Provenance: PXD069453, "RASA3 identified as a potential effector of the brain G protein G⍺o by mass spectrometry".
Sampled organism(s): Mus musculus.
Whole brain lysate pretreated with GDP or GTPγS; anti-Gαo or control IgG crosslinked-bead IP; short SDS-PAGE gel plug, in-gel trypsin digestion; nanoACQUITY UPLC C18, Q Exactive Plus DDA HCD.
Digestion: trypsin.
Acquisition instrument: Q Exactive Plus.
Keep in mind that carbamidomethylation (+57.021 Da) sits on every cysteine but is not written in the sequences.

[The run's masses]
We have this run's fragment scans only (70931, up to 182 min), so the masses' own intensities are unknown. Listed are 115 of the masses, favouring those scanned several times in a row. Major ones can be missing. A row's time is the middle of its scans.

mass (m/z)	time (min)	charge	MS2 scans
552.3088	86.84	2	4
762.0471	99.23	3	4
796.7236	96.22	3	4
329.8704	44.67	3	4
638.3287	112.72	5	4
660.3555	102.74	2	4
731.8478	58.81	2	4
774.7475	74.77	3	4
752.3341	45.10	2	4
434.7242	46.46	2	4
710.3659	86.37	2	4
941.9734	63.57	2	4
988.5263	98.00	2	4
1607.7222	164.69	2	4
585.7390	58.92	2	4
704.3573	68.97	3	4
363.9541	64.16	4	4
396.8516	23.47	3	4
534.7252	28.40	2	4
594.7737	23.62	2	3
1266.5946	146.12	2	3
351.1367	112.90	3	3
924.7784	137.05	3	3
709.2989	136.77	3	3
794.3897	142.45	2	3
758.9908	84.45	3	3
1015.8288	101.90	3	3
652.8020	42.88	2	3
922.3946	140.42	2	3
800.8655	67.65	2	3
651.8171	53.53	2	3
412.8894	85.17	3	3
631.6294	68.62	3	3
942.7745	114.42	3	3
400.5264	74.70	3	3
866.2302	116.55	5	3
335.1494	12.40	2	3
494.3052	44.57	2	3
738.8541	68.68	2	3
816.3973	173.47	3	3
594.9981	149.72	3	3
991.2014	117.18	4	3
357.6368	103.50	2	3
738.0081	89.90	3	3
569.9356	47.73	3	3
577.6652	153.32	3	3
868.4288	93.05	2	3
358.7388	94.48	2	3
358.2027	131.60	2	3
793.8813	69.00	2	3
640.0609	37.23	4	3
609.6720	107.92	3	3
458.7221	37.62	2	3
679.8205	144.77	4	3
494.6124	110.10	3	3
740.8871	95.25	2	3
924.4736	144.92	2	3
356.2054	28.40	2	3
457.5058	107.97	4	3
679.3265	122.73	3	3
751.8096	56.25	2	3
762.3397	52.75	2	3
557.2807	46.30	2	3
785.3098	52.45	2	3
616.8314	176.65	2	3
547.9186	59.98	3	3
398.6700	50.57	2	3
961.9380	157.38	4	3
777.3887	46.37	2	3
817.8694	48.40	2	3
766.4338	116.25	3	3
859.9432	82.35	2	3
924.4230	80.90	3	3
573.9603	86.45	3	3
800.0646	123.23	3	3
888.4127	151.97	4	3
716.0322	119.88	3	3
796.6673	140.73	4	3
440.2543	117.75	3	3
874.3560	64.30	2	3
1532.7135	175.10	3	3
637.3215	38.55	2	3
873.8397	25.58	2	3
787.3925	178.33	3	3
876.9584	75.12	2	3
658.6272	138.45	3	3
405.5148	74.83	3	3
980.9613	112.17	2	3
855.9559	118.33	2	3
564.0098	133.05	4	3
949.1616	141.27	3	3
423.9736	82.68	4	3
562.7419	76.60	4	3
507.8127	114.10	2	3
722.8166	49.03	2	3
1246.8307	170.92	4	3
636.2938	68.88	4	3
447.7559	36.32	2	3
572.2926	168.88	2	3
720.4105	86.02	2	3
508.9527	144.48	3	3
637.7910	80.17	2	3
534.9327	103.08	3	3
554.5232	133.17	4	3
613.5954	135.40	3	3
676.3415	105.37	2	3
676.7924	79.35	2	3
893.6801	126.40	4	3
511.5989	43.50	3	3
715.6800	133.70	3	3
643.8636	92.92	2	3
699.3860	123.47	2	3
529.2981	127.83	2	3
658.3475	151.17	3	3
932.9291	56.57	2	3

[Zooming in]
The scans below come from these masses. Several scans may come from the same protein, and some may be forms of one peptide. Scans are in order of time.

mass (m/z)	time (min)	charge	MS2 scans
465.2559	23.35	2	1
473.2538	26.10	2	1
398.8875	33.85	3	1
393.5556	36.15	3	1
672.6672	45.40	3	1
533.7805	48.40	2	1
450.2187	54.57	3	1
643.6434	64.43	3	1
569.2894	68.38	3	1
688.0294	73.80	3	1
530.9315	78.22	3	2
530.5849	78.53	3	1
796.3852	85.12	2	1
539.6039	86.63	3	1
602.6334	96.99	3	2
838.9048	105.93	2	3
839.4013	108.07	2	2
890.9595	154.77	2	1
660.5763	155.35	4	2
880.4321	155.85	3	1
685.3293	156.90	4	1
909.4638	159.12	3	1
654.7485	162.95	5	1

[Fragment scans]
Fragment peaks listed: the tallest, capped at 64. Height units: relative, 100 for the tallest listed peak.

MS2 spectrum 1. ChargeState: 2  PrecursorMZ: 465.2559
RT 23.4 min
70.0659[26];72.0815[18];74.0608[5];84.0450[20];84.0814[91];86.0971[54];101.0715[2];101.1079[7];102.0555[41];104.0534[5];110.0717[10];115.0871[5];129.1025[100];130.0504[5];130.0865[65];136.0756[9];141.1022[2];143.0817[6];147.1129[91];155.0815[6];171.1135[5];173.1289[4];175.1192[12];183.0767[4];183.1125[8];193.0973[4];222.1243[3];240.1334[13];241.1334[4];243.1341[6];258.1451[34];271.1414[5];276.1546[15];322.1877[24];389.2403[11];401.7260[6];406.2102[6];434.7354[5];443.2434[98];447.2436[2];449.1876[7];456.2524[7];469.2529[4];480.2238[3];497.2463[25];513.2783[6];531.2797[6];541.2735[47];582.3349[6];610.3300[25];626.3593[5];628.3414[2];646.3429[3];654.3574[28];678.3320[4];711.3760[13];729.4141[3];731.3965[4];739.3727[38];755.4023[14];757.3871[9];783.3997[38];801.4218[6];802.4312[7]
Peptide: [Delta:H(2)C(2)]-TRQELEK (75%); another sequence or form (25%)
Source protein: Myosin-10 (Myh10, Q61879), if the peptide is right
Peak labels:
y1-H2O: 129.1025
y1: 147.1129
imm(K-NH3): 84.0814
y1-NH3: 130.0865
imm(L/I): 86.0971
b4: 541.2735
imm(E): 102.0555
b6: 783.3997
y2-H2O: 258.1451
b5: 654.3574
imm(E-H2O): 84.0450
y2: 276.1546
a6: 755.4023
y3: 389.2403
prec-H2O²⁺: 456.2524
imm(K): 101.1079
a4: 513.2783
y6²⁺: 401.7260
a5: 626.3593
b4²⁺: 271.1414
imm(T): 74.0608
y5: 646.3429
imm(Q): 101.0715

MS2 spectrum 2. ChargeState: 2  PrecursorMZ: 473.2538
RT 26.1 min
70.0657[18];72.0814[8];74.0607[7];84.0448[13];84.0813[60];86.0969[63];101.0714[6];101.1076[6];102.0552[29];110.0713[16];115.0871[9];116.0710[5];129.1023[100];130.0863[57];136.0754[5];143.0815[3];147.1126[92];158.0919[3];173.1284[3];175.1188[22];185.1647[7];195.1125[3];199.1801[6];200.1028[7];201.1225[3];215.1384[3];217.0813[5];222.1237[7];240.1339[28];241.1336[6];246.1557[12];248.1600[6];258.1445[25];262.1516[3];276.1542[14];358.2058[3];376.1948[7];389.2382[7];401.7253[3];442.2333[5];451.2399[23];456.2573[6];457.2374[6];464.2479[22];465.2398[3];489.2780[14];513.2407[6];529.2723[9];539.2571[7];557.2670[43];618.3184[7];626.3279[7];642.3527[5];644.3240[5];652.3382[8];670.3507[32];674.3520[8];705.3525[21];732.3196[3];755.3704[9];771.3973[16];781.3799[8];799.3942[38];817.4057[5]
Peptide: [Acetyl]-TRQELEK (75%); another sequence or form (25%)
Source protein: Myosin-10 (Myh10, Q61879), if the peptide is right
Peak labels:
y1-H2O: 129.1023
y1: 147.1126
imm(L/I): 86.0969
imm(K-NH3): 84.0813
y1-NH3: 130.0863
b4: 557.2670
b6: 799.3942
b5: 670.3507
imm(E): 102.0552
y2-H2O: 258.1445
prec-H2O²⁺: 464.2479
a6: 771.3973
y2: 276.1542
imm(E-H2O): 84.0448
a4: 529.2723
b5-H2O: 652.3382
b6-H2O: 781.3799
y3: 389.2382
b4-H2O: 539.2571
imm(T): 74.0607
imm(K): 101.1076
imm(Q): 101.0714
a5: 642.3527
a1: 116.0710
y6²⁺: 401.7253

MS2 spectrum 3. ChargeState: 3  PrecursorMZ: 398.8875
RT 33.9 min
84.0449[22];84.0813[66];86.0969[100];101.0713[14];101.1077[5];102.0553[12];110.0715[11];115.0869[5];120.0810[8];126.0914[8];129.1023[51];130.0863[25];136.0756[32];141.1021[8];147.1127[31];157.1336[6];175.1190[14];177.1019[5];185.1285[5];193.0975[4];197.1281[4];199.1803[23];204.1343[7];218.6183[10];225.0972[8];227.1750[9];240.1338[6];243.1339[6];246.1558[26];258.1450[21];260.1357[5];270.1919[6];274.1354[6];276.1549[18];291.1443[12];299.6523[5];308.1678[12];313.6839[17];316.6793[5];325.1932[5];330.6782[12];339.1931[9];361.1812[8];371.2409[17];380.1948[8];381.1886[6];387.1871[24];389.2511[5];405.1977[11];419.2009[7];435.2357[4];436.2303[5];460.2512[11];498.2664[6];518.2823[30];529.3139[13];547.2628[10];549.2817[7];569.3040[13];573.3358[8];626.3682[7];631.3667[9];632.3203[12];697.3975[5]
Peptide: [Acetyl]-KHQQLLEEK (85%); another sequence or form (15%)
Source protein: Myosin-10 (Myh10, Q61879)
Peak labels:
imm(L/I): 86.0969
imm(K-NH3): 84.0813
y1-H2O: 129.1023
y1: 147.1127
y4: 518.2823
y1-NH3: 130.0863
y3-H2O: 387.1871
internal-LL-CO: 199.1803
imm(E-H2O): 84.0449
y2-H2O: 258.1450
y2: 276.1549
imm(Q): 101.0713
imm(E): 102.0553
b2: 308.1678
b2-NH3: 291.1443
b5-NH3²⁺: 330.6782
imm(H): 110.0715
b7²⁺: 460.2512
y3: 405.1977
b4-NH3: 547.2628
b3²⁺: 218.6183
internal-LL: 227.1750
b5²⁺: 339.1931
y5: 631.3667
b3-NH3: 419.2009
internal-LE: 243.1339
b4-NH3²⁺: 274.1354
b3: 436.2303
imm(K): 101.1077
y7-H2O²⁺: 435.2357

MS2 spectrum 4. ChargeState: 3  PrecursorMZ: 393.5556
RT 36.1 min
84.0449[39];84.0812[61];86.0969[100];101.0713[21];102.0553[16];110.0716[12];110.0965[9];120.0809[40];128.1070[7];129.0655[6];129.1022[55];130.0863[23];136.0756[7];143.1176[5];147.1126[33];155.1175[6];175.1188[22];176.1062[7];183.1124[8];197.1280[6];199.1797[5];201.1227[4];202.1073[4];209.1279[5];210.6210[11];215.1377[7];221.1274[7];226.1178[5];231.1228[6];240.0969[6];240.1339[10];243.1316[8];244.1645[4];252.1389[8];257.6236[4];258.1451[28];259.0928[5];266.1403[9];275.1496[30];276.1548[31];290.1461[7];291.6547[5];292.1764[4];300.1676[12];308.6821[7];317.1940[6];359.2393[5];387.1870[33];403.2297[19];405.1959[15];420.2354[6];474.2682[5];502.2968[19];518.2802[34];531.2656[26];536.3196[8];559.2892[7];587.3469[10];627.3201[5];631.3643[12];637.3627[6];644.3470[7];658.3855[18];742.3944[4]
Against scan 3, the neutral mass is about 16.00 Da lighter. The peaks in common include that scan's y1, y2, y3, y4 and y5. Moved by the same mass, divided by the ion's charge: that scan's b2 to 292.1764, b3 to 420.2354, b3²⁺ to 210.6210.
Peptide: [Delta:H(2)C(2)]-KHQQLLEEK (85%); another sequence or form (15%)
Source protein: Myosin-10 (Myh10, Q61879)
Peak labels:
imm(L/I): 86.0969
imm(K-NH3): 84.0812
y1-H2O: 129.1022
imm(E-H2O): 84.0449
y4: 518.2802
y3-H2O: 387.1870
y1: 147.1126
y2: 276.1548
b2-NH3: 275.1496
y2-H2O: 258.1451
b4-NH3: 531.2656
y1-NH3: 130.0863
imm(Q): 101.0713
imm(E): 102.0553
y3: 405.1959
y5: 631.3643
imm(H): 110.0716
b3²⁺: 210.6210
b4-NH3²⁺: 266.1403
internal-LE: 243.1316
b5-NH3: 644.3470
internal-LE-CO: 215.1377
b1: 155.1175
b3: 420.2354
internal-EE: 259.0928
b3-NH3²⁺: 202.1073
b2: 292.1764
y6-NH3: 742.3944

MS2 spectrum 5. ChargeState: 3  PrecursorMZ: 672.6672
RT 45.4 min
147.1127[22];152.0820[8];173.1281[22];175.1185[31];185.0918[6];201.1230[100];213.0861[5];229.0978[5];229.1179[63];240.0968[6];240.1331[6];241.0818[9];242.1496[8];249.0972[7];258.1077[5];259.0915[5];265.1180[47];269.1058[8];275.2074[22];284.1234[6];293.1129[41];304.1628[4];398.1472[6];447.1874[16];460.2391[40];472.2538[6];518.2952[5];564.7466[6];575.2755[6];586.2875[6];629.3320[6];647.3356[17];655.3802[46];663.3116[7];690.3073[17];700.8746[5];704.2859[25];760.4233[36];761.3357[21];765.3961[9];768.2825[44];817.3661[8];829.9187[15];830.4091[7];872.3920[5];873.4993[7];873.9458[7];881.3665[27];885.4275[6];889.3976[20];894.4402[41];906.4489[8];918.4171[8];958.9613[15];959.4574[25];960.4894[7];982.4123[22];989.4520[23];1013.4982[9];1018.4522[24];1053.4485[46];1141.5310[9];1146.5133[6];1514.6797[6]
Peptide: VEEEEERNQILQ[Deamidated]NEKK (95%); VEEEEERNQILQN[Deamidated]EKK (5%)
The site of the modification is ambiguous.
Source protein: Myosin-10 (Myh10, Q61879)
Peak labels (top candidate):
a2: 201.1230
b2: 229.1179
y14²⁺: 894.4402
y6: 760.4233
y15²⁺ iso1: 959.4574
y2: 275.2074
y1: 147.1127
y5: 647.3356
y15²⁺: 958.9613
y13²⁺: 829.9187
y12²⁺: 765.3961
y7: 873.4993
y14-H2O²⁺: 885.4275
y4: 518.2952
y11²⁺: 700.8746

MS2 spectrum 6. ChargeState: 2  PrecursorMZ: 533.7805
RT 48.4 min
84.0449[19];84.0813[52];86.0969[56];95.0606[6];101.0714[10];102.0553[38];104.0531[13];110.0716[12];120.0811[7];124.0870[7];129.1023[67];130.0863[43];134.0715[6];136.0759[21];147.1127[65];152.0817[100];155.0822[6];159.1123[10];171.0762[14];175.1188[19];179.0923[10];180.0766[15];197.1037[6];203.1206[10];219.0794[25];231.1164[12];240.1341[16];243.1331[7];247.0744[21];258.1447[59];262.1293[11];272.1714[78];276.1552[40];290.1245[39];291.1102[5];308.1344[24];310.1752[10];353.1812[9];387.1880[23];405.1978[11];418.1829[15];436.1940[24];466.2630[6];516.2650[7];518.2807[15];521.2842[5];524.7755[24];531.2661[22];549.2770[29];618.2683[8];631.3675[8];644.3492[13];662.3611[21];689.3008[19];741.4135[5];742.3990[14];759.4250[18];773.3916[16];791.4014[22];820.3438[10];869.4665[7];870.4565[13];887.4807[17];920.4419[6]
Relative to scan 3, this peptide measures about 128.09 Da lighter. Shared peaks include scan 3's y1, y2, y3, y4 and y5. Moved by the same mass: scan 3's b2 to 180.0766 (b1 here), b3 to 308.1344 (b2 here).
Peptide: [Acetyl]-HQQLLEEK (90%)
Source protein: Myosin-10 (Myh10, Q61879)
Peak labels:
a1: 152.0817
y1-H2O: 129.1023
y1: 147.1127
y2-H2O: 258.1447
imm(L/I): 86.0969
imm(K-NH3): 84.0813
y1-NH3: 130.0863
y2: 276.1552
b2-H2O: 290.1245
imm(E): 102.0553
b4: 549.2770
b2: 308.1344
prec-H2O²⁺: 524.7755
b3: 436.1940
y3-H2O: 387.1880
b6: 791.4014
b4-H2O: 531.2661
b5: 662.3611
imm(E-H2O): 84.0449
y6: 759.4250
y7: 887.4807
b6-H2O: 773.3916
y4: 518.2807
b1: 180.0766
b3-H2O: 418.1829
y6-NH3: 742.3990
y7-NH3: 870.4565
b5-H2O: 644.3492
imm(H): 110.0716
y3: 405.1978
imm(Q): 101.0714
y5: 631.3675
internal-LE: 243.1331
y7-H2O: 869.4665
b7: 920.4419
y6-H2O: 741.4135
a4: 521.2842
b2-NH3: 291.1102

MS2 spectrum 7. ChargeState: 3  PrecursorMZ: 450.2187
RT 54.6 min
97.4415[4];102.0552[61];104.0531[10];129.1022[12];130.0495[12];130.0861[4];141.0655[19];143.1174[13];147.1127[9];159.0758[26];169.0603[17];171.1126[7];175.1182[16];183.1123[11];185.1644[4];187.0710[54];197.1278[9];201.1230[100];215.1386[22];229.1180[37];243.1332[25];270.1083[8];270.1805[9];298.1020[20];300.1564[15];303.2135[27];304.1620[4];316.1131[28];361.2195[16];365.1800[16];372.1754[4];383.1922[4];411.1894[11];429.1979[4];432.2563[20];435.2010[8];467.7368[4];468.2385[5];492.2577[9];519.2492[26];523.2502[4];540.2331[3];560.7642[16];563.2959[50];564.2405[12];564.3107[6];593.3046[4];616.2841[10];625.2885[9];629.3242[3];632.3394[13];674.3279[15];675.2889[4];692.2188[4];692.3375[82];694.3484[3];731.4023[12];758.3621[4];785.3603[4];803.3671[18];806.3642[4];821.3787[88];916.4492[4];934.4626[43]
Peptide: VEGELEEMERK (99%)
Source protein: Myosin-10 (Myh10, Q61879)
Peak labels:
a2: 201.1230
y6: 821.3787
y5: 692.3375
imm(E): 102.0552
internal-EG: 187.0710
y4: 563.2959
y7: 934.4626
b2: 229.1180
internal-EGE: 316.1131
y2: 303.2135
internal-EG-CO: 159.0758
internal-EL: 243.1332
internal-EL-CO: 215.1386
y3: 432.2563
internal-EGE-H2O: 298.1020
y6-H2O: 803.3671
internal-EG-H2O: 169.0603
y9²⁺: 560.7642
y5-H2O: 674.3279
internal-GEL: 300.1564
y1-H2O: 129.1022
y6²⁺: 411.1894
y10-H2O²⁺: 616.2841
imm(M): 104.0531
y1: 147.1127
y10²⁺: 625.2885
y1-NH3: 130.0861
internal-EGEL: 429.1979
y8-H2O²⁺: 523.2502
y7-H2O: 916.4492
internal-ELE: 372.1754
y7²⁺: 467.7368

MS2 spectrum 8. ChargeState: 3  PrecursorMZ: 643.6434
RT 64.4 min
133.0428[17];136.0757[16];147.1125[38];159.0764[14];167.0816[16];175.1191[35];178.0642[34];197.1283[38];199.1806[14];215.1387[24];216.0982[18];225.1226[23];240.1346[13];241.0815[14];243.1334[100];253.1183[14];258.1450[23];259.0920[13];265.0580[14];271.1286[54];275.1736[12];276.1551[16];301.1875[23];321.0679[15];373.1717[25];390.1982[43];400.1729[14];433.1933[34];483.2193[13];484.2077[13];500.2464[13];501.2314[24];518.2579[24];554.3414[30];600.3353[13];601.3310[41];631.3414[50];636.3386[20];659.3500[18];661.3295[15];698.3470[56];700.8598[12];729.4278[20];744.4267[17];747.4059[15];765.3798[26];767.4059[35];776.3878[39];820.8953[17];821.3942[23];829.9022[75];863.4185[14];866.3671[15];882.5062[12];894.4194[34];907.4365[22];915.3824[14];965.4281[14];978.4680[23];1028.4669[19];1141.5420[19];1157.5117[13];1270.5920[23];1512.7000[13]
Peptide: [Acetyl]-VEEEEERNQILQNEK (85%); another sequence or form (15%)
Source protein: Myosin-10 (Myh10, Q61879)
Peak labels:
a2: 243.1334
y13²⁺: 829.9022
b2: 271.1286
y5: 631.3414
y3: 390.1982
y1: 147.1125
y14²⁺: 894.4194
y12²⁺: 765.3798
y3-NH3: 373.1717
y4-NH3: 501.2314
y4: 518.2579
y13-NH3²⁺: 821.3942
y2-H2O: 258.1450
y10²⁺: 636.3386
y13-H2O²⁺: 820.8953
y6: 744.4267
y2: 276.1551
internal-EE-H2O: 241.0815
b2-H2O: 253.1183
b3: 400.1729
internal-EE: 259.0920
y4-H2O: 500.2464
y11²⁺: 700.8598

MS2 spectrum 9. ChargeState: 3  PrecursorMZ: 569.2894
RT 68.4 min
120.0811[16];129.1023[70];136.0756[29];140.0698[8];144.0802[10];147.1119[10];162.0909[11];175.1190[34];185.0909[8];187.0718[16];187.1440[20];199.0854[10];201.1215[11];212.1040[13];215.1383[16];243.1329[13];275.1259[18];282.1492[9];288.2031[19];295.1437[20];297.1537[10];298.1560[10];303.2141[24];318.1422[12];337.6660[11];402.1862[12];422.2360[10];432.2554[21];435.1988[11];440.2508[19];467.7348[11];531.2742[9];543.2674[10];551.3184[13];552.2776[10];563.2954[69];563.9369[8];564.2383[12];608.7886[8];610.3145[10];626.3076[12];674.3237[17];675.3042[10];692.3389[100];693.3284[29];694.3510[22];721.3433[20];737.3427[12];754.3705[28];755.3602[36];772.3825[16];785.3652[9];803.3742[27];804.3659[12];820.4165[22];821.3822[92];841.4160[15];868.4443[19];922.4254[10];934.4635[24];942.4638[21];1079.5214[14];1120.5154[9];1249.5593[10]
Relative to scan 7, this peptide measures about 357.21 Da heavier. Shared peaks include scan 7's y1, y2, y3, y4, y5, y6, y7 and y7²⁺.
Peptide: QTKVEGELEEMERK (90%)
Source protein: Myosin-10 (Myh10, Q61879)
Peak labels:
y5: 692.3389
y6: 821.3822
y1-H2O: 129.1023
y4: 563.2954
b7-NH3: 755.3602
b7-H2O: 754.3705
y6-H2O: 803.3742
y7: 934.4635
y2: 303.2141
y3: 432.2554
b4-NH3: 440.2508
b8-NH3: 868.4443
y5-H2O: 674.3237
internal-EG: 187.0718
b7: 772.3825
internal-EL-CO: 215.1383
b2-H2O: 212.1040
internal-EL: 243.1329
y6-H2O²⁺: 402.1862
y6-NH3: 804.3659
b6-NH3: 626.3076
y7²⁺: 467.7348
y5-H2O²⁺: 337.6660
y1: 147.1119
y10: 1249.5593
y5-NH3: 675.3042
y9: 1120.5154
y4²⁺: 282.1492

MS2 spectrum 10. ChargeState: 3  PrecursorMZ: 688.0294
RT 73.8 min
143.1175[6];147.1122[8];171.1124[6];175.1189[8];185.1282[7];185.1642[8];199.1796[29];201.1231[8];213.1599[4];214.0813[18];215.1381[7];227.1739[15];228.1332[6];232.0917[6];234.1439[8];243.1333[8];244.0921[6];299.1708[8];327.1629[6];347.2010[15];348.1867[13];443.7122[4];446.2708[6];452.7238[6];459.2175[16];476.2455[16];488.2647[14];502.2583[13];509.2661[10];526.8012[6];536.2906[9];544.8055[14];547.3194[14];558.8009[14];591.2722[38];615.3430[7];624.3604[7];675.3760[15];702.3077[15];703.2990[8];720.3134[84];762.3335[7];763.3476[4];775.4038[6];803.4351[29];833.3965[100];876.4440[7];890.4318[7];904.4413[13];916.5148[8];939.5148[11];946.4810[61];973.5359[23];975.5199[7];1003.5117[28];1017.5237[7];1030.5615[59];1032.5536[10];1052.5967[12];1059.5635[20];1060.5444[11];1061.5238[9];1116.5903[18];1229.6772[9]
Peptide: IKKM[Oxidation]EEEVLLLEDQNSK (99%)
Source protein: Myosin-10 (Myh10, Q61879)
Peak labels:
y7: 833.3965
y6: 720.3134
y8: 946.4810
y5: 591.2722
internal-LL-CO: 199.1796
b8: 1003.5117
y9: 1059.5635
b9: 1116.5903
y4: 476.2455
y4-NH3: 459.2175
y6-H2O: 702.3077
internal-LL: 227.1739
b9²⁺: 558.8009
y3: 348.1867
b7: 904.4413
b8²⁺: 502.2583
b9-CH4SO: 1052.5967
b8-CH4SO: 939.5148
b10: 1229.6772
internal-VL-CO: 185.1642
internal-LE: 243.1333
y1: 147.1122
y2: 234.1439
b10²⁺: 615.3430
a7: 876.4440
internal-LE-CO: 215.1381
a8: 975.5199
b7²⁺: 452.7238
internal-DQ: 244.0921
b6: 775.4038
internal-VL: 213.1599

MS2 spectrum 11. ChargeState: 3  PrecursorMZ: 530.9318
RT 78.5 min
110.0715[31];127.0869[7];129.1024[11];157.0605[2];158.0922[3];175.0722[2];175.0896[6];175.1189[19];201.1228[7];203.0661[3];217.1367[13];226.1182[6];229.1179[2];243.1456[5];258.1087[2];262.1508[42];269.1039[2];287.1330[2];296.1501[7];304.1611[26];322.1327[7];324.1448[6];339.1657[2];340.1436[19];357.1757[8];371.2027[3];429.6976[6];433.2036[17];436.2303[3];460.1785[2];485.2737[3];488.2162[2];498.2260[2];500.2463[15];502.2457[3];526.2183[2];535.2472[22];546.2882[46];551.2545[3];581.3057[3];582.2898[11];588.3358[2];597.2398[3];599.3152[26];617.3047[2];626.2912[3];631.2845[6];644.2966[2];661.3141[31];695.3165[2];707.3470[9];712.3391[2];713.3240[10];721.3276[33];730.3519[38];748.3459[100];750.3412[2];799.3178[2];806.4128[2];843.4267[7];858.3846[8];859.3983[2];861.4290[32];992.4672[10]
Peptide: NKQEVMISDLEER (99%)
Source protein: Myosin-10 (Myh10, Q61879)
Peak labels:
y6: 748.3459
y4: 546.2882
b6: 730.3519
y7: 861.4290
y5: 661.3141
b5: 599.3152
y2: 304.1611
y1: 175.1189
y3: 433.2036
b4: 500.2463
b5-NH3: 582.2898
y8: 992.4672
b6-NH3: 713.3240
internal-QEV: 357.1757
internal-IS: 201.1228
b2-NH3: 226.1182
b2: 243.1456
internal-KQEV: 485.2737
y1-NH3: 158.0922
b5-H2O: 581.3057
internal-SD: 203.0661
b3: 371.2027
internal-SD-CO: 175.0722
internal-QE: 258.1087
internal-QEVM: 488.2162
y2-NH3: 287.1330
b6-H2O: 712.3391
internal-EV: 229.1179
internal-QEV-H2O: 339.1657

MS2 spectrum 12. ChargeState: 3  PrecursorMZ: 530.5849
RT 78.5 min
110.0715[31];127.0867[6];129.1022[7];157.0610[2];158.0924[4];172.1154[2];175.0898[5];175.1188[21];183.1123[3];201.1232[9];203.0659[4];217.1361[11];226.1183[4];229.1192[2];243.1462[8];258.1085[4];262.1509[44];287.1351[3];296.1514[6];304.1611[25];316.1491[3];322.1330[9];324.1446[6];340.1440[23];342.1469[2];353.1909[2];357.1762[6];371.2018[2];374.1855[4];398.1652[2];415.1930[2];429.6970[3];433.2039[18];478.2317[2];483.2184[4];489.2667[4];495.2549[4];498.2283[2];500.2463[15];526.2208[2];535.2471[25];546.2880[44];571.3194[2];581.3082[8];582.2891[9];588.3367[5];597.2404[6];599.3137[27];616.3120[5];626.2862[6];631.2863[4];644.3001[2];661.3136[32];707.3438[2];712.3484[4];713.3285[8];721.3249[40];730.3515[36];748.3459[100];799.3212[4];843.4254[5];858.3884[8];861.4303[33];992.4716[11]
Peptide: no reliable match

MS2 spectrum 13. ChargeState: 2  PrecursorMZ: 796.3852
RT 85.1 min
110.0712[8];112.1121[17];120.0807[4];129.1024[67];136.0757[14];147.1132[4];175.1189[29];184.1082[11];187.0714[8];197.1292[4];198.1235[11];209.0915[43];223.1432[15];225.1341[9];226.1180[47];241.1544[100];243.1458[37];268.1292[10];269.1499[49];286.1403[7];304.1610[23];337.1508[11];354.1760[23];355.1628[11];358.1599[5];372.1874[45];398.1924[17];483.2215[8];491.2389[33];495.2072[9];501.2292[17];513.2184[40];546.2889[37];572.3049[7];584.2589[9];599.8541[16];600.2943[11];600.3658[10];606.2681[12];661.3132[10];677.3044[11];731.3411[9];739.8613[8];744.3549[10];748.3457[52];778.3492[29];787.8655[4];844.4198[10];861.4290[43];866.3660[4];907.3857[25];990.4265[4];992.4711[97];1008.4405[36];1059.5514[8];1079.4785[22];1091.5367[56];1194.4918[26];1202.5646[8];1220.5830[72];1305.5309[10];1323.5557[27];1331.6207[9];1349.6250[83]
Against scan 11, the neutral mass is about 0.98 Da heavier. Recurring here: scan 11's b2, y1, y2, y4, y5, y6, y7 and y8. Moved by the same mass: that scan's b3 to 372.1874, b4 to 501.2292, b5 to 600.2943, b6 to 731.3411.
Peptide: NKQ[Deamidated]EVMISDLEER (99%)
Source protein: Myosin-10 (Myh10, Q61879)
Peak labels:
y8: 992.4711
y11: 1349.6250
y10: 1220.5830
y9: 1091.5367
y6: 748.3457
b2-NH3: 226.1180
b3: 372.1874
y7: 861.4290
y4: 546.2889
b2: 243.1458
y1: 175.1189
y2: 304.1610
b3-H2O: 354.1760
b4: 501.2292
b5: 600.2943
b3-NH3: 355.1628
y5: 661.3132
b7: 844.4198
b6: 731.3411
b2-H2O: 225.1341
y11-H2O: 1331.6207
y10-H2O: 1202.5646
b4-H2O: 483.2215
a5: 572.3049
internal-Q[Deamidated]EV: 358.1599
prec-NH3²⁺: 787.8655

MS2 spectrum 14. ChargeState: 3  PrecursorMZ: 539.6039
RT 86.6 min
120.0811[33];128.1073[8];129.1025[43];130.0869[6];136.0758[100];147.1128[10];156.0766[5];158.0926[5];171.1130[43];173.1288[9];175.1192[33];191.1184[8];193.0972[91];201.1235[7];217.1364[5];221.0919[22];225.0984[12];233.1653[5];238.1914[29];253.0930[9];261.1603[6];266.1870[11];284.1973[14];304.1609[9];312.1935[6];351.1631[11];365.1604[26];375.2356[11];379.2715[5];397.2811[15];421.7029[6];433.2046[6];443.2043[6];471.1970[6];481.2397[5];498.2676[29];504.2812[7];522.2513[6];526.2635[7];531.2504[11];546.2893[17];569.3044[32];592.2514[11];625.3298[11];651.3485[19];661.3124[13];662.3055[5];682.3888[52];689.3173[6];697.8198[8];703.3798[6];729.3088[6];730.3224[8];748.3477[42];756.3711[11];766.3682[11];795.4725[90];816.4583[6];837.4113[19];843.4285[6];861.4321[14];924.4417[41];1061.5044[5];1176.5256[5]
Relative to scan 11, the neutral mass is about 26.02 Da heavier. The peaks in common include scan 11's y1, y2, y3, y4, y5, y6 and y7. Moved by the same mass: that scan's b4 to 526.2635, b5 to 625.3298, b6 to 756.3711.
Peptide: [Delta:H(2)C(2)]-NKQEVMISDLEER (75%); another sequence or form (25%)
Source protein: Myosin-10 (Myh10, Q61879), if the peptide is right
Peak labels:
y6: 748.3477
y1: 175.1192
a4: 498.2676
y4: 546.2893
y7: 861.4321
y5: 661.3124
b5: 625.3298
b6: 756.3711
y2: 304.1609
b4: 526.2635
y3: 433.2046
y7-H2O: 843.4285
y1-NH3: 158.0926

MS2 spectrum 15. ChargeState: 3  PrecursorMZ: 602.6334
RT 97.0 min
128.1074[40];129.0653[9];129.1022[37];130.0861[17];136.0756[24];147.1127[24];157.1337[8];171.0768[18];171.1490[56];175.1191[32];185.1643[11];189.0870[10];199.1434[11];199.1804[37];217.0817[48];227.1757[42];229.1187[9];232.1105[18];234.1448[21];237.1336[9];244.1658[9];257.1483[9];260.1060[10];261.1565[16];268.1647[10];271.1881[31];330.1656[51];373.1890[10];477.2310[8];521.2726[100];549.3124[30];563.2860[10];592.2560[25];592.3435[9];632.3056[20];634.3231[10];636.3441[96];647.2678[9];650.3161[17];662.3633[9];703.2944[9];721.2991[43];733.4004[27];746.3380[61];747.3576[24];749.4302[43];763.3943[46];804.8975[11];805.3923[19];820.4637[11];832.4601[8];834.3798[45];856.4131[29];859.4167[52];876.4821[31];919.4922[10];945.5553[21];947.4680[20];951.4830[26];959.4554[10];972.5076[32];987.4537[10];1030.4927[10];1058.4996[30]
Peptide: KMEEEVLLLEDQN[Deamidated]SK (65%); KMEEEVLLLEDQ[Deamidated]NSK (30%)
The site of the modification is ambiguous.
Source protein: Myosin-10 (Myh10, Q61879)
Peak labels (top candidate):
b6: 746.3380
b7: 859.4167
y7: 834.3798
y6: 721.2991
y1-H2O: 129.1022
b8: 972.5076
y5: 592.2560
y1: 147.1127
y2: 234.1448
y8: 947.4680
y1-NH3: 130.0861
y6-H2O: 703.2944
b5: 647.2678
y4: 477.2310

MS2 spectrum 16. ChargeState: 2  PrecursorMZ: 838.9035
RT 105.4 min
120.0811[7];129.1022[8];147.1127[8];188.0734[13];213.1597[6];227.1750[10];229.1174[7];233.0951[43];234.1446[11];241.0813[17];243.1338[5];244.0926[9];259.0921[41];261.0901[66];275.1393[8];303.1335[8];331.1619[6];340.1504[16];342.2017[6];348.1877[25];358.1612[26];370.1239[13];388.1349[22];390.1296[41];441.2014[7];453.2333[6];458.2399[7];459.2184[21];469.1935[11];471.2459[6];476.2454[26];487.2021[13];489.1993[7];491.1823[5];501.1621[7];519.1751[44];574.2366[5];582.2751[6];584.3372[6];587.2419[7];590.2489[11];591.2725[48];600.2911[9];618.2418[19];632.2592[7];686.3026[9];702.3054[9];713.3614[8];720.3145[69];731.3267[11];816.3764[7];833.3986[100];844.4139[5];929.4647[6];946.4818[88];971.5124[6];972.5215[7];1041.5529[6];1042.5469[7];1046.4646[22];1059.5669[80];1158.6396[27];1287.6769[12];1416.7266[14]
Compared with scan 10, this peptide measures about 385.27 Da lighter. Shared peaks include scan 10's y2, y3, y4, y5, y6, y7, y8 and y9. Shifted by that mass: scan 10's b6 to 390.1296 (b3 here), b7 to 519.1751 (b4 here), b8 to 618.2418 (b5 here), b9 to 731.3267 (b6 here), b10 to 844.4139 (b7 here).
Peptide: MEEEVLLLEDQNSK (99%)
Source protein: Myosin-10 (Myh10, Q61879)
Peak labels:
y7: 833.3986
y8: 946.4818
y9: 1059.5669
y6: 720.3145
b2: 261.0901
y5: 591.2725
b4: 519.1751
a2: 233.0951
internal-EE: 259.0921
b3: 390.1296
y10: 1158.6396
y4: 476.2454
internal-EEV: 358.1612
y3: 348.1877
internal-EEE: 388.1349
y4-NH3: 459.2184
b5: 618.2418
internal-EE-H2O: 241.0813
internal-EEV-H2O: 340.1504
y12: 1416.7266
internal-EEEV: 487.2021
internal-EEE-H2O: 370.1239
y11: 1287.6769
b6: 731.3267
a5: 590.2489
y2: 234.1446
internal-LL: 227.1750
internal-DQ: 244.0926
y6-H2O: 702.3054
y1-H2O: 129.1022
y1: 147.1127
b4-H2O: 501.1621
y4-H2O: 458.2399
y7-NH3: 816.3764
y9-NH3: 1042.5469
internal-EV: 229.1174
internal-EEVL: 471.2459
y8-NH3: 929.4647
internal-VL: 213.1597
y3-NH3: 331.1619
internal-EVL: 342.2017
y9-H2O: 1041.5529
a4: 491.1823
internal-LE: 243.1338
b7: 844.4139

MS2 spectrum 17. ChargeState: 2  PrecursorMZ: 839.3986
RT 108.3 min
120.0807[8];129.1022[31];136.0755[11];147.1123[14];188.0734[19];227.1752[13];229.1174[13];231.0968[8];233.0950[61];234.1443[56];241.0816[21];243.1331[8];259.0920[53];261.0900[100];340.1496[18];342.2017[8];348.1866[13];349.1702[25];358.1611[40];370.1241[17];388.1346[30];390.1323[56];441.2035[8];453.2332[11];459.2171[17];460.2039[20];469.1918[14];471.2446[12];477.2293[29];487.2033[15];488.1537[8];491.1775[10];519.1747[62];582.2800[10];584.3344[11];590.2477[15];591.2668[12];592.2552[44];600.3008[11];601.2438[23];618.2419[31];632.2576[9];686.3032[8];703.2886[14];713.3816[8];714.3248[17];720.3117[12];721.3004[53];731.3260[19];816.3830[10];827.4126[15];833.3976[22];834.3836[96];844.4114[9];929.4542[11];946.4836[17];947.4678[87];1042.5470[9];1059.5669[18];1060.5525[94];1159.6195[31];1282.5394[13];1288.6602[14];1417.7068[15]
Against scan 16, the neutral mass is about 0.99 Da heavier. Shared peaks include that scan's b2, b3, b4, b5, b6, b7, y1 and y2. Moved by the same mass: scan 16's y3 to 349.1702, y4 to 477.2293, y5 to 592.2552, y6 to 721.3004, y7 to 834.3836.
Peptide: MEEEVLLLEDQN[Deamidated]SK (90%); MEEEVLLLEDQ[Deamidated]NSK (10%)
The site of the modification is ambiguous.
Source protein: Myosin-10 (Myh10, Q61879)
Peak labels (top candidate):
b2: 261.0900
y7: 834.3836
y9: 1060.5525
y8: 947.4678
b4: 519.1747
a2: 233.0950
b3: 390.1323
y2: 234.1443
y6: 721.3004
internal-EE: 259.0920
y5: 592.2552
internal-EEV: 358.1611
y10: 1159.6195
b5: 618.2419
y1-H2O: 129.1022
internal-EEE: 388.1346
y4: 477.2293
y3: 349.1702
internal-EE-H2O: 241.0816
y4-NH3: 460.2039
b6: 731.3260
internal-EEV-H2O: 340.1496
y4-H2O: 459.2171
internal-EEE-H2O: 370.1241
a5: 590.2477
internal-EEEV: 487.2033
y12: 1417.7068
y1: 147.1123
y11: 1288.6602
y6-H2O: 703.2886
internal-LL: 227.1752
internal-EV: 229.1174
internal-EEVL: 471.2446
y8-H2O: 929.4542
a4: 491.1775
y9-H2O: 1042.5470
b7: 844.4114
internal-EVL: 342.2017
internal-LE: 243.1331
internal-EE-CO: 231.0968

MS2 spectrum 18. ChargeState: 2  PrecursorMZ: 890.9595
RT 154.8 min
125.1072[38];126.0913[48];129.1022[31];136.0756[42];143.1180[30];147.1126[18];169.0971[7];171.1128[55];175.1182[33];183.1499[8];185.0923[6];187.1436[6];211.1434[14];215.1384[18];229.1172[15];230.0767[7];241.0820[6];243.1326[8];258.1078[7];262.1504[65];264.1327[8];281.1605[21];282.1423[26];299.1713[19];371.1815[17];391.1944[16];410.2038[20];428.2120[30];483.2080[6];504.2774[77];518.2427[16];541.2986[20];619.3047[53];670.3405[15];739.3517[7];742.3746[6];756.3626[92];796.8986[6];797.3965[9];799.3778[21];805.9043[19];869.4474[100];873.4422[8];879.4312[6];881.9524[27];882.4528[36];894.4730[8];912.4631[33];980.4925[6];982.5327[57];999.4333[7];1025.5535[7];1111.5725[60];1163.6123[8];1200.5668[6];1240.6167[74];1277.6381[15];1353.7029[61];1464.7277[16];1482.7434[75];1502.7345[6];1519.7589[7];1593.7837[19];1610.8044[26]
Peptide: [Acetyl]-KQELEEILHDLESR (90%)
Source protein: Myosin-10 (Myh10, Q61879)
Peak labels:
y7: 869.4474
y6: 756.3626
y4: 504.2774
y12: 1482.7434
y10: 1240.6167
y2: 262.1504
y11: 1353.7029
y9: 1111.5725
y8: 982.5327
b1: 171.1128
y5: 619.3047
prec-H2O²⁺ iso1: 882.4528
b7: 912.4631
y1: 175.1182
a1: 143.1180
b3: 428.2120
prec-H2O²⁺: 881.9524
b2-NH3: 282.1423
y13: 1610.8044
b6: 799.3778
b2-H2O: 281.1605
b3-H2O: 410.2038
b4: 541.2986
b2: 299.1713
y13-NH3: 1593.7837
y13²⁺: 805.9043
internal-EL-CO: 215.1384
y12-H2O: 1464.7277
y3: 391.1944
internal-DL: 229.1172
b10: 1277.6381
b5: 670.3405
y13-NH3²⁺: 797.3965
internal-EL: 243.1326
b12: 1519.7589
b8: 1025.5535
internal-QE: 258.1078
y13-H2O²⁺: 796.8986
b12-NH3: 1502.7345

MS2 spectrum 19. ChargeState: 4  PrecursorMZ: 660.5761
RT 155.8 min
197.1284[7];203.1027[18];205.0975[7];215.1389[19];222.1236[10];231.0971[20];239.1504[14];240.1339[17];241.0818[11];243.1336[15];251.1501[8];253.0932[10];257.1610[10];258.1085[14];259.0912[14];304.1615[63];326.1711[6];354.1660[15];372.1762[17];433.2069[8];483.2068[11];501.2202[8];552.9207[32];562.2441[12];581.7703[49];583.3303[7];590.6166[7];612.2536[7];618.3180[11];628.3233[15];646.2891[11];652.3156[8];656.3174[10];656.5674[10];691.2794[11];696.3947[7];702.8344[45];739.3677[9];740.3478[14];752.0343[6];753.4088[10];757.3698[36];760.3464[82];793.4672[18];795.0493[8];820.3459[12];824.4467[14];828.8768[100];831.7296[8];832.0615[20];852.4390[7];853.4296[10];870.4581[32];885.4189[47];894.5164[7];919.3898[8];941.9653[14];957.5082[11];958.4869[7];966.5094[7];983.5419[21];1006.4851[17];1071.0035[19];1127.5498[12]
Peptide: KQELEEILHDLESRVEEEEER (99%)
Source protein: Myosin-10 (Myh10, Q61879)
Peak labels:
y13²⁺: 828.8768
y12²⁺: 760.3464
y2: 304.1615
y9²⁺: 581.7703
y14²⁺: 885.4189
y11²⁺: 702.8344
b6: 757.3698
y13³⁺: 552.9207
b7: 870.4581
b8: 983.5419
internal-EE-CO: 231.0971
y17²⁺: 1071.0035
internal-EL-CO: 215.1389
internal-ELE: 372.1762
b2-NH3: 240.1339
y16²⁺: 1006.4851
internal-ELE-H2O: 354.1660
internal-EL: 243.1336
b5: 628.3233
internal-EE: 259.0912
y15²⁺: 941.9653
b6-NH3: 740.3478
internal-QE: 258.1085
b2-H2O: 239.1504
y4: 562.2441
y18²⁺: 1127.5498
y5: 691.2794
y10²⁺: 646.2891
b10²⁺: 618.3180
internal-EE-H2O: 241.0818
internal-HD: 253.0932
b2: 257.1610
b7-NH3: 853.4296
prec-NH3⁴⁺ iso1: 656.5674
prec-NH3⁴⁺: 656.3174
y19³⁺: 795.0493
internal-ELEE: 501.2202
y3: 433.2069
y7: 919.3898
internal-LH: 251.1501
y14³⁺: 590.6166
b7-H2O: 852.4390
b8-NH3: 966.5094
y18³⁺: 752.0343

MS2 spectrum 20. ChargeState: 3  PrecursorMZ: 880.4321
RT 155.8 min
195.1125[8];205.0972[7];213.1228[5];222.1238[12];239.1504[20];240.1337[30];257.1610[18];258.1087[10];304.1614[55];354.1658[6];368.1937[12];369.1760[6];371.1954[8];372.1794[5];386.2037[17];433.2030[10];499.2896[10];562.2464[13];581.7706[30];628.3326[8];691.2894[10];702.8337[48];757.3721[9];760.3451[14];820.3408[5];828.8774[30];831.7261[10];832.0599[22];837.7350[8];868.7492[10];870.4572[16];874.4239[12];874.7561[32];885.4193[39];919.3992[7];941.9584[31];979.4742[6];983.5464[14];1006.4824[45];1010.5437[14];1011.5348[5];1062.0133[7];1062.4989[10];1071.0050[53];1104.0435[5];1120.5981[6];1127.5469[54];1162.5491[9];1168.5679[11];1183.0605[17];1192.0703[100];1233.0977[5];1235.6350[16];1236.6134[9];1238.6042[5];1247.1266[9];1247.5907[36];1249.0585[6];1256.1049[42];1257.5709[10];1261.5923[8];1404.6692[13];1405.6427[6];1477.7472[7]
Same neutral mass as scan 19, at another charge and at about the same time. Shared peaks include that scan's y11²⁺, y12²⁺, y13²⁺, y14²⁺, y15²⁺, y16²⁺, y17²⁺ and y18²⁺.
Peptide: KQELEEILHDLESRVEEEEER (99%)
Source protein: Myosin-10 (Myh10, Q61879)
Peak labels:
y19²⁺: 1192.0703
y2: 304.1614
y18²⁺: 1127.5469
y17²⁺: 1071.0050
y11²⁺: 702.8337
y16²⁺: 1006.4824
y20²⁺: 1256.1049
y14²⁺: 885.4193
y20-NH3²⁺: 1247.5907
prec-NH3³⁺: 874.7561
y15²⁺: 941.9584
y9²⁺: 581.7706
y13²⁺: 828.8774
b2-NH3: 240.1337
b2-H2O: 239.1504
b2: 257.1610
b3: 386.2037
y19-H2O²⁺: 1183.0605
b10: 1235.6350
b7: 870.4572
b8: 983.5464
y12²⁺: 760.3451
y11: 1404.6692
y4: 562.2464
prec-H2O³⁺: 874.4239
b3-H2O: 368.1937
b19²⁺: 1168.5679
internal-QE: 258.1087
y3: 433.2030
y5: 691.2894
y17-NH3²⁺: 1062.4989
b4: 499.2896
y9: 1162.5491
b6: 757.3721
internal-QEL: 371.1954
y20³⁺: 837.7350
b5: 628.3326
b12: 1477.7472
y7: 919.3992
b3-NH3: 369.1760
internal-ELE-H2O: 354.1658
b9: 1120.5981
b18²⁺: 1104.0435
internal-ELE: 372.1794
y6: 820.3408
b20²⁺: 1233.0977

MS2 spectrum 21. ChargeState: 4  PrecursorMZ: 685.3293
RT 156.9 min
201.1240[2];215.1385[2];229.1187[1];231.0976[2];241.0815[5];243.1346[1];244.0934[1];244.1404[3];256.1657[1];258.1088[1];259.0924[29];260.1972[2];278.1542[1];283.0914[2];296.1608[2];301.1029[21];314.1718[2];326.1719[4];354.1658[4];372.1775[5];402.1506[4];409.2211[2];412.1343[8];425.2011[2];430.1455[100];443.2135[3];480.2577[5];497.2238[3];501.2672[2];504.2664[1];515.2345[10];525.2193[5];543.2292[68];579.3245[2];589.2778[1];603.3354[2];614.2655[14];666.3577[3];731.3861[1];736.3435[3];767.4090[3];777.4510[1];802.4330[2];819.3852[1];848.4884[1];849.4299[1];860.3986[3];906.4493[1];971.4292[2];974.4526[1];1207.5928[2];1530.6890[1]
Peptide: KLDGETTDLQDQIAELQAQVDELK with a calcium ion in place of two protons (+37.947 Da) (unlocalised) (40%); another sequence or form (60%)
Source protein: Myosin-10 (Myh10, Q61879), if the peptide is right
Peak labels:
b8: 860.3986
y7: 802.4330
y5: 603.3354
y2: 260.1972
y14²⁺: 819.3852
y6: 731.3861
y4: 504.2664

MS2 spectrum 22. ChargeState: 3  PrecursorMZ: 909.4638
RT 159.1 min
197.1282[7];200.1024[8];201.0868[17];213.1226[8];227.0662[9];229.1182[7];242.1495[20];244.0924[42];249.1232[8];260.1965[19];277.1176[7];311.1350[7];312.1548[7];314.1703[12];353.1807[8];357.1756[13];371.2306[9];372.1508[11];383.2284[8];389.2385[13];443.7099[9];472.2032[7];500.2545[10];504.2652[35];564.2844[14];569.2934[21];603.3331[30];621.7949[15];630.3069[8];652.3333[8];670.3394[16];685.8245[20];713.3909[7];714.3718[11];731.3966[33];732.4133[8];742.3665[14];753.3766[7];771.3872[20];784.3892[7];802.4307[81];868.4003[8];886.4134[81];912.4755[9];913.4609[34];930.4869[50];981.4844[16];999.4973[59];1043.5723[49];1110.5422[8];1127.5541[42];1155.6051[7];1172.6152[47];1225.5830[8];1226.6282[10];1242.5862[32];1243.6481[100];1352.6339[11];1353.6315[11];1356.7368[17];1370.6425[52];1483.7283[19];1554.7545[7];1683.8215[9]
Peptide: [Delta:H(2)C(2)]-KLDGETTDLQDQIAELQAQVDELK (70%); another sequence or form (30%)
Source protein: Myosin-10 (Myh10, Q61879), if the peptide is right
Peak labels:
y11: 1243.6481
y7: 802.4307
b8: 886.4134
b9: 999.4973
b12: 1370.6425
y8: 930.4869
y9: 1043.5723
y10: 1172.6152
b10: 1127.5541
internal-QD: 244.0924
y4: 504.2652
y8-NH3: 913.4609
y6: 731.3966
b11: 1242.5862
y5: 603.3331
b5: 569.2934
b7: 771.3872
internal-LQ: 242.1495
b12²⁺: 685.8245
b13: 1483.7283
y2: 260.1965
internal-AE: 201.0868
y12: 1356.7368
b9-H2O: 981.4844
b6: 670.3394
b11²⁺: 621.7949
b13²⁺: 742.3665
b10²⁺: 564.2844
y3: 389.2385
internal-DLQ: 357.1756
internal-IAE: 314.1703
y6-NH3: 714.3718
internal-QDQ: 372.1508
b12-H2O iso1: 1353.6315
b12-H2O: 1352.6339
b9²⁺: 500.2545
y11-NH3: 1226.6282
b8²⁺: 443.7099
y8-H2O: 912.4755
y3-H2O: 371.2306
b3: 383.2284
b6-H2O: 652.3333
b8-H2O: 868.4003
b22-NH3²⁺: 1225.5830
internal-QA: 200.1024
b14: 1554.7545
b7-H2O: 753.3766
internal-DLQD: 472.2032
internal-LD: 229.1182

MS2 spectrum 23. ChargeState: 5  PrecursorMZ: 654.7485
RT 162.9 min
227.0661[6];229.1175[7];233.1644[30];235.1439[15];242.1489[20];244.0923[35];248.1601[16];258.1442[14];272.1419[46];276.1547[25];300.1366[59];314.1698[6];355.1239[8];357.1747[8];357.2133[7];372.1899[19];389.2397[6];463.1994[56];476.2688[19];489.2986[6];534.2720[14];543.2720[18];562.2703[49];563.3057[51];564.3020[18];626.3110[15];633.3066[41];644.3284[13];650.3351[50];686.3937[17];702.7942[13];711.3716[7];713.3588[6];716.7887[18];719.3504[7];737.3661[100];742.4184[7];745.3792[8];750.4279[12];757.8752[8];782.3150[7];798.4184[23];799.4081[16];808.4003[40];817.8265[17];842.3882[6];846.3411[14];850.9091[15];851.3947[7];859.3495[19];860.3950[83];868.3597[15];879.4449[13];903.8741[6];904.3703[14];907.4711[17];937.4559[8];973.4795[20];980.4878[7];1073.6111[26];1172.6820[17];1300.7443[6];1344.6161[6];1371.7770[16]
Peptide: KLDGETTDLQDQIAELQAQVDELKVQLTK (99%)
Source protein: Myosin-10 (Myh10, Q61879)
Peak labels:
b8: 860.3950
b5²⁺: 272.1419
y9: 1073.6111
b9: 973.4795
b5: 543.2720
y10: 1172.6820
y12²⁺: 686.3937
y2: 248.1601
y12: 1371.7770
b6-H2O: 626.3110
b6: 644.3284
y13²⁺: 750.4279
b7: 745.3792
internal-DLQ: 357.1747
b3: 357.2133
internal-IAE: 314.1698
y4: 489.2986
b12: 1344.6161
b8-H2O: 842.3882
y11: 1300.7443

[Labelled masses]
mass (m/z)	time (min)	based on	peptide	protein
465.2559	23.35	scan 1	[Delta:H(2)C(2)]-TRQELEK (uncertain)	Myh10, if the peptide is right
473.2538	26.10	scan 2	[Acetyl]-TRQELEK (uncertain)	Myh10, if the peptide is right
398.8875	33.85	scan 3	[Acetyl]-KHQQLLEEK	Myh10
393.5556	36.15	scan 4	[Delta:H(2)C(2)]-KHQQLLEEK	Myh10
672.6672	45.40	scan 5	VEEEEERNQILQ[Deamidated]NEKK (site uncertain)	Myh10
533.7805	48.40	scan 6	[Acetyl]-HQQLLEEK	Myh10
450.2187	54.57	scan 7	VEGELEEMERK	Myh10
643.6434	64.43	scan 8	[Acetyl]-VEEEEERNQILQNEK	Myh10
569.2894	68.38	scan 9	QTKVEGELEEMERK	Myh10
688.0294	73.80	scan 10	IKKM[Oxidation]EEEVLLLEDQNSK	Myh10
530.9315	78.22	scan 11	NKQEVMISDLEER	Myh10
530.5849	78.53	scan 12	no label	-
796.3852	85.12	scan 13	NKQ[Deamidated]EVMISDLEER	Myh10
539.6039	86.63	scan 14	[Delta:H(2)C(2)]-NKQEVMISDLEER (uncertain)	Myh10, if the peptide is right
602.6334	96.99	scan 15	KMEEEVLLLEDQN[Deamidated]SK (site uncertain)	Myh10
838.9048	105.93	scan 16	MEEEVLLLEDQNSK	Myh10
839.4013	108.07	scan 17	MEEEVLLLEDQN[Deamidated]SK (site uncertain)	Myh10
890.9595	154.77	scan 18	[Acetyl]-KQELEEILHDLESR	Myh10
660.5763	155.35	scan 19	KQELEEILHDLESRVEEEEER	Myh10
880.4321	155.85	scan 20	KQELEEILHDLESRVEEEEER	Myh10
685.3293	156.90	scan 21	KLDGETTDLQDQIAELQAQVDELK, carrying a calcium ion in place of two protons (+37.947 Da) at an undetermined site (only a guess)	Myh10, if the peptide is right
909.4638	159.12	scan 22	[Delta:H(2)C(2)]-KLDGETTDLQDQIAELQAQVDELK (uncertain)	Myh10, if the peptide is right
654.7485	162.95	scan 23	KLDGETTDLQDQIAELQAQVDELKVQLTK	Myh10

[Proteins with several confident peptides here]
- Scans 3, 4, 5, 6, 7, 8, 9, 10, 11, 13, 15, 16, 17, 18, 19, 20 and 23: 13 peptides of Myosin-10 (Myh10, Q61879). These scans cover residues 868-889, 917-946, 980-996, 1030-1042 and 1059-1087 of its 1976 residues. Scans 1, 2, 14, 21 and 22 may belong here too.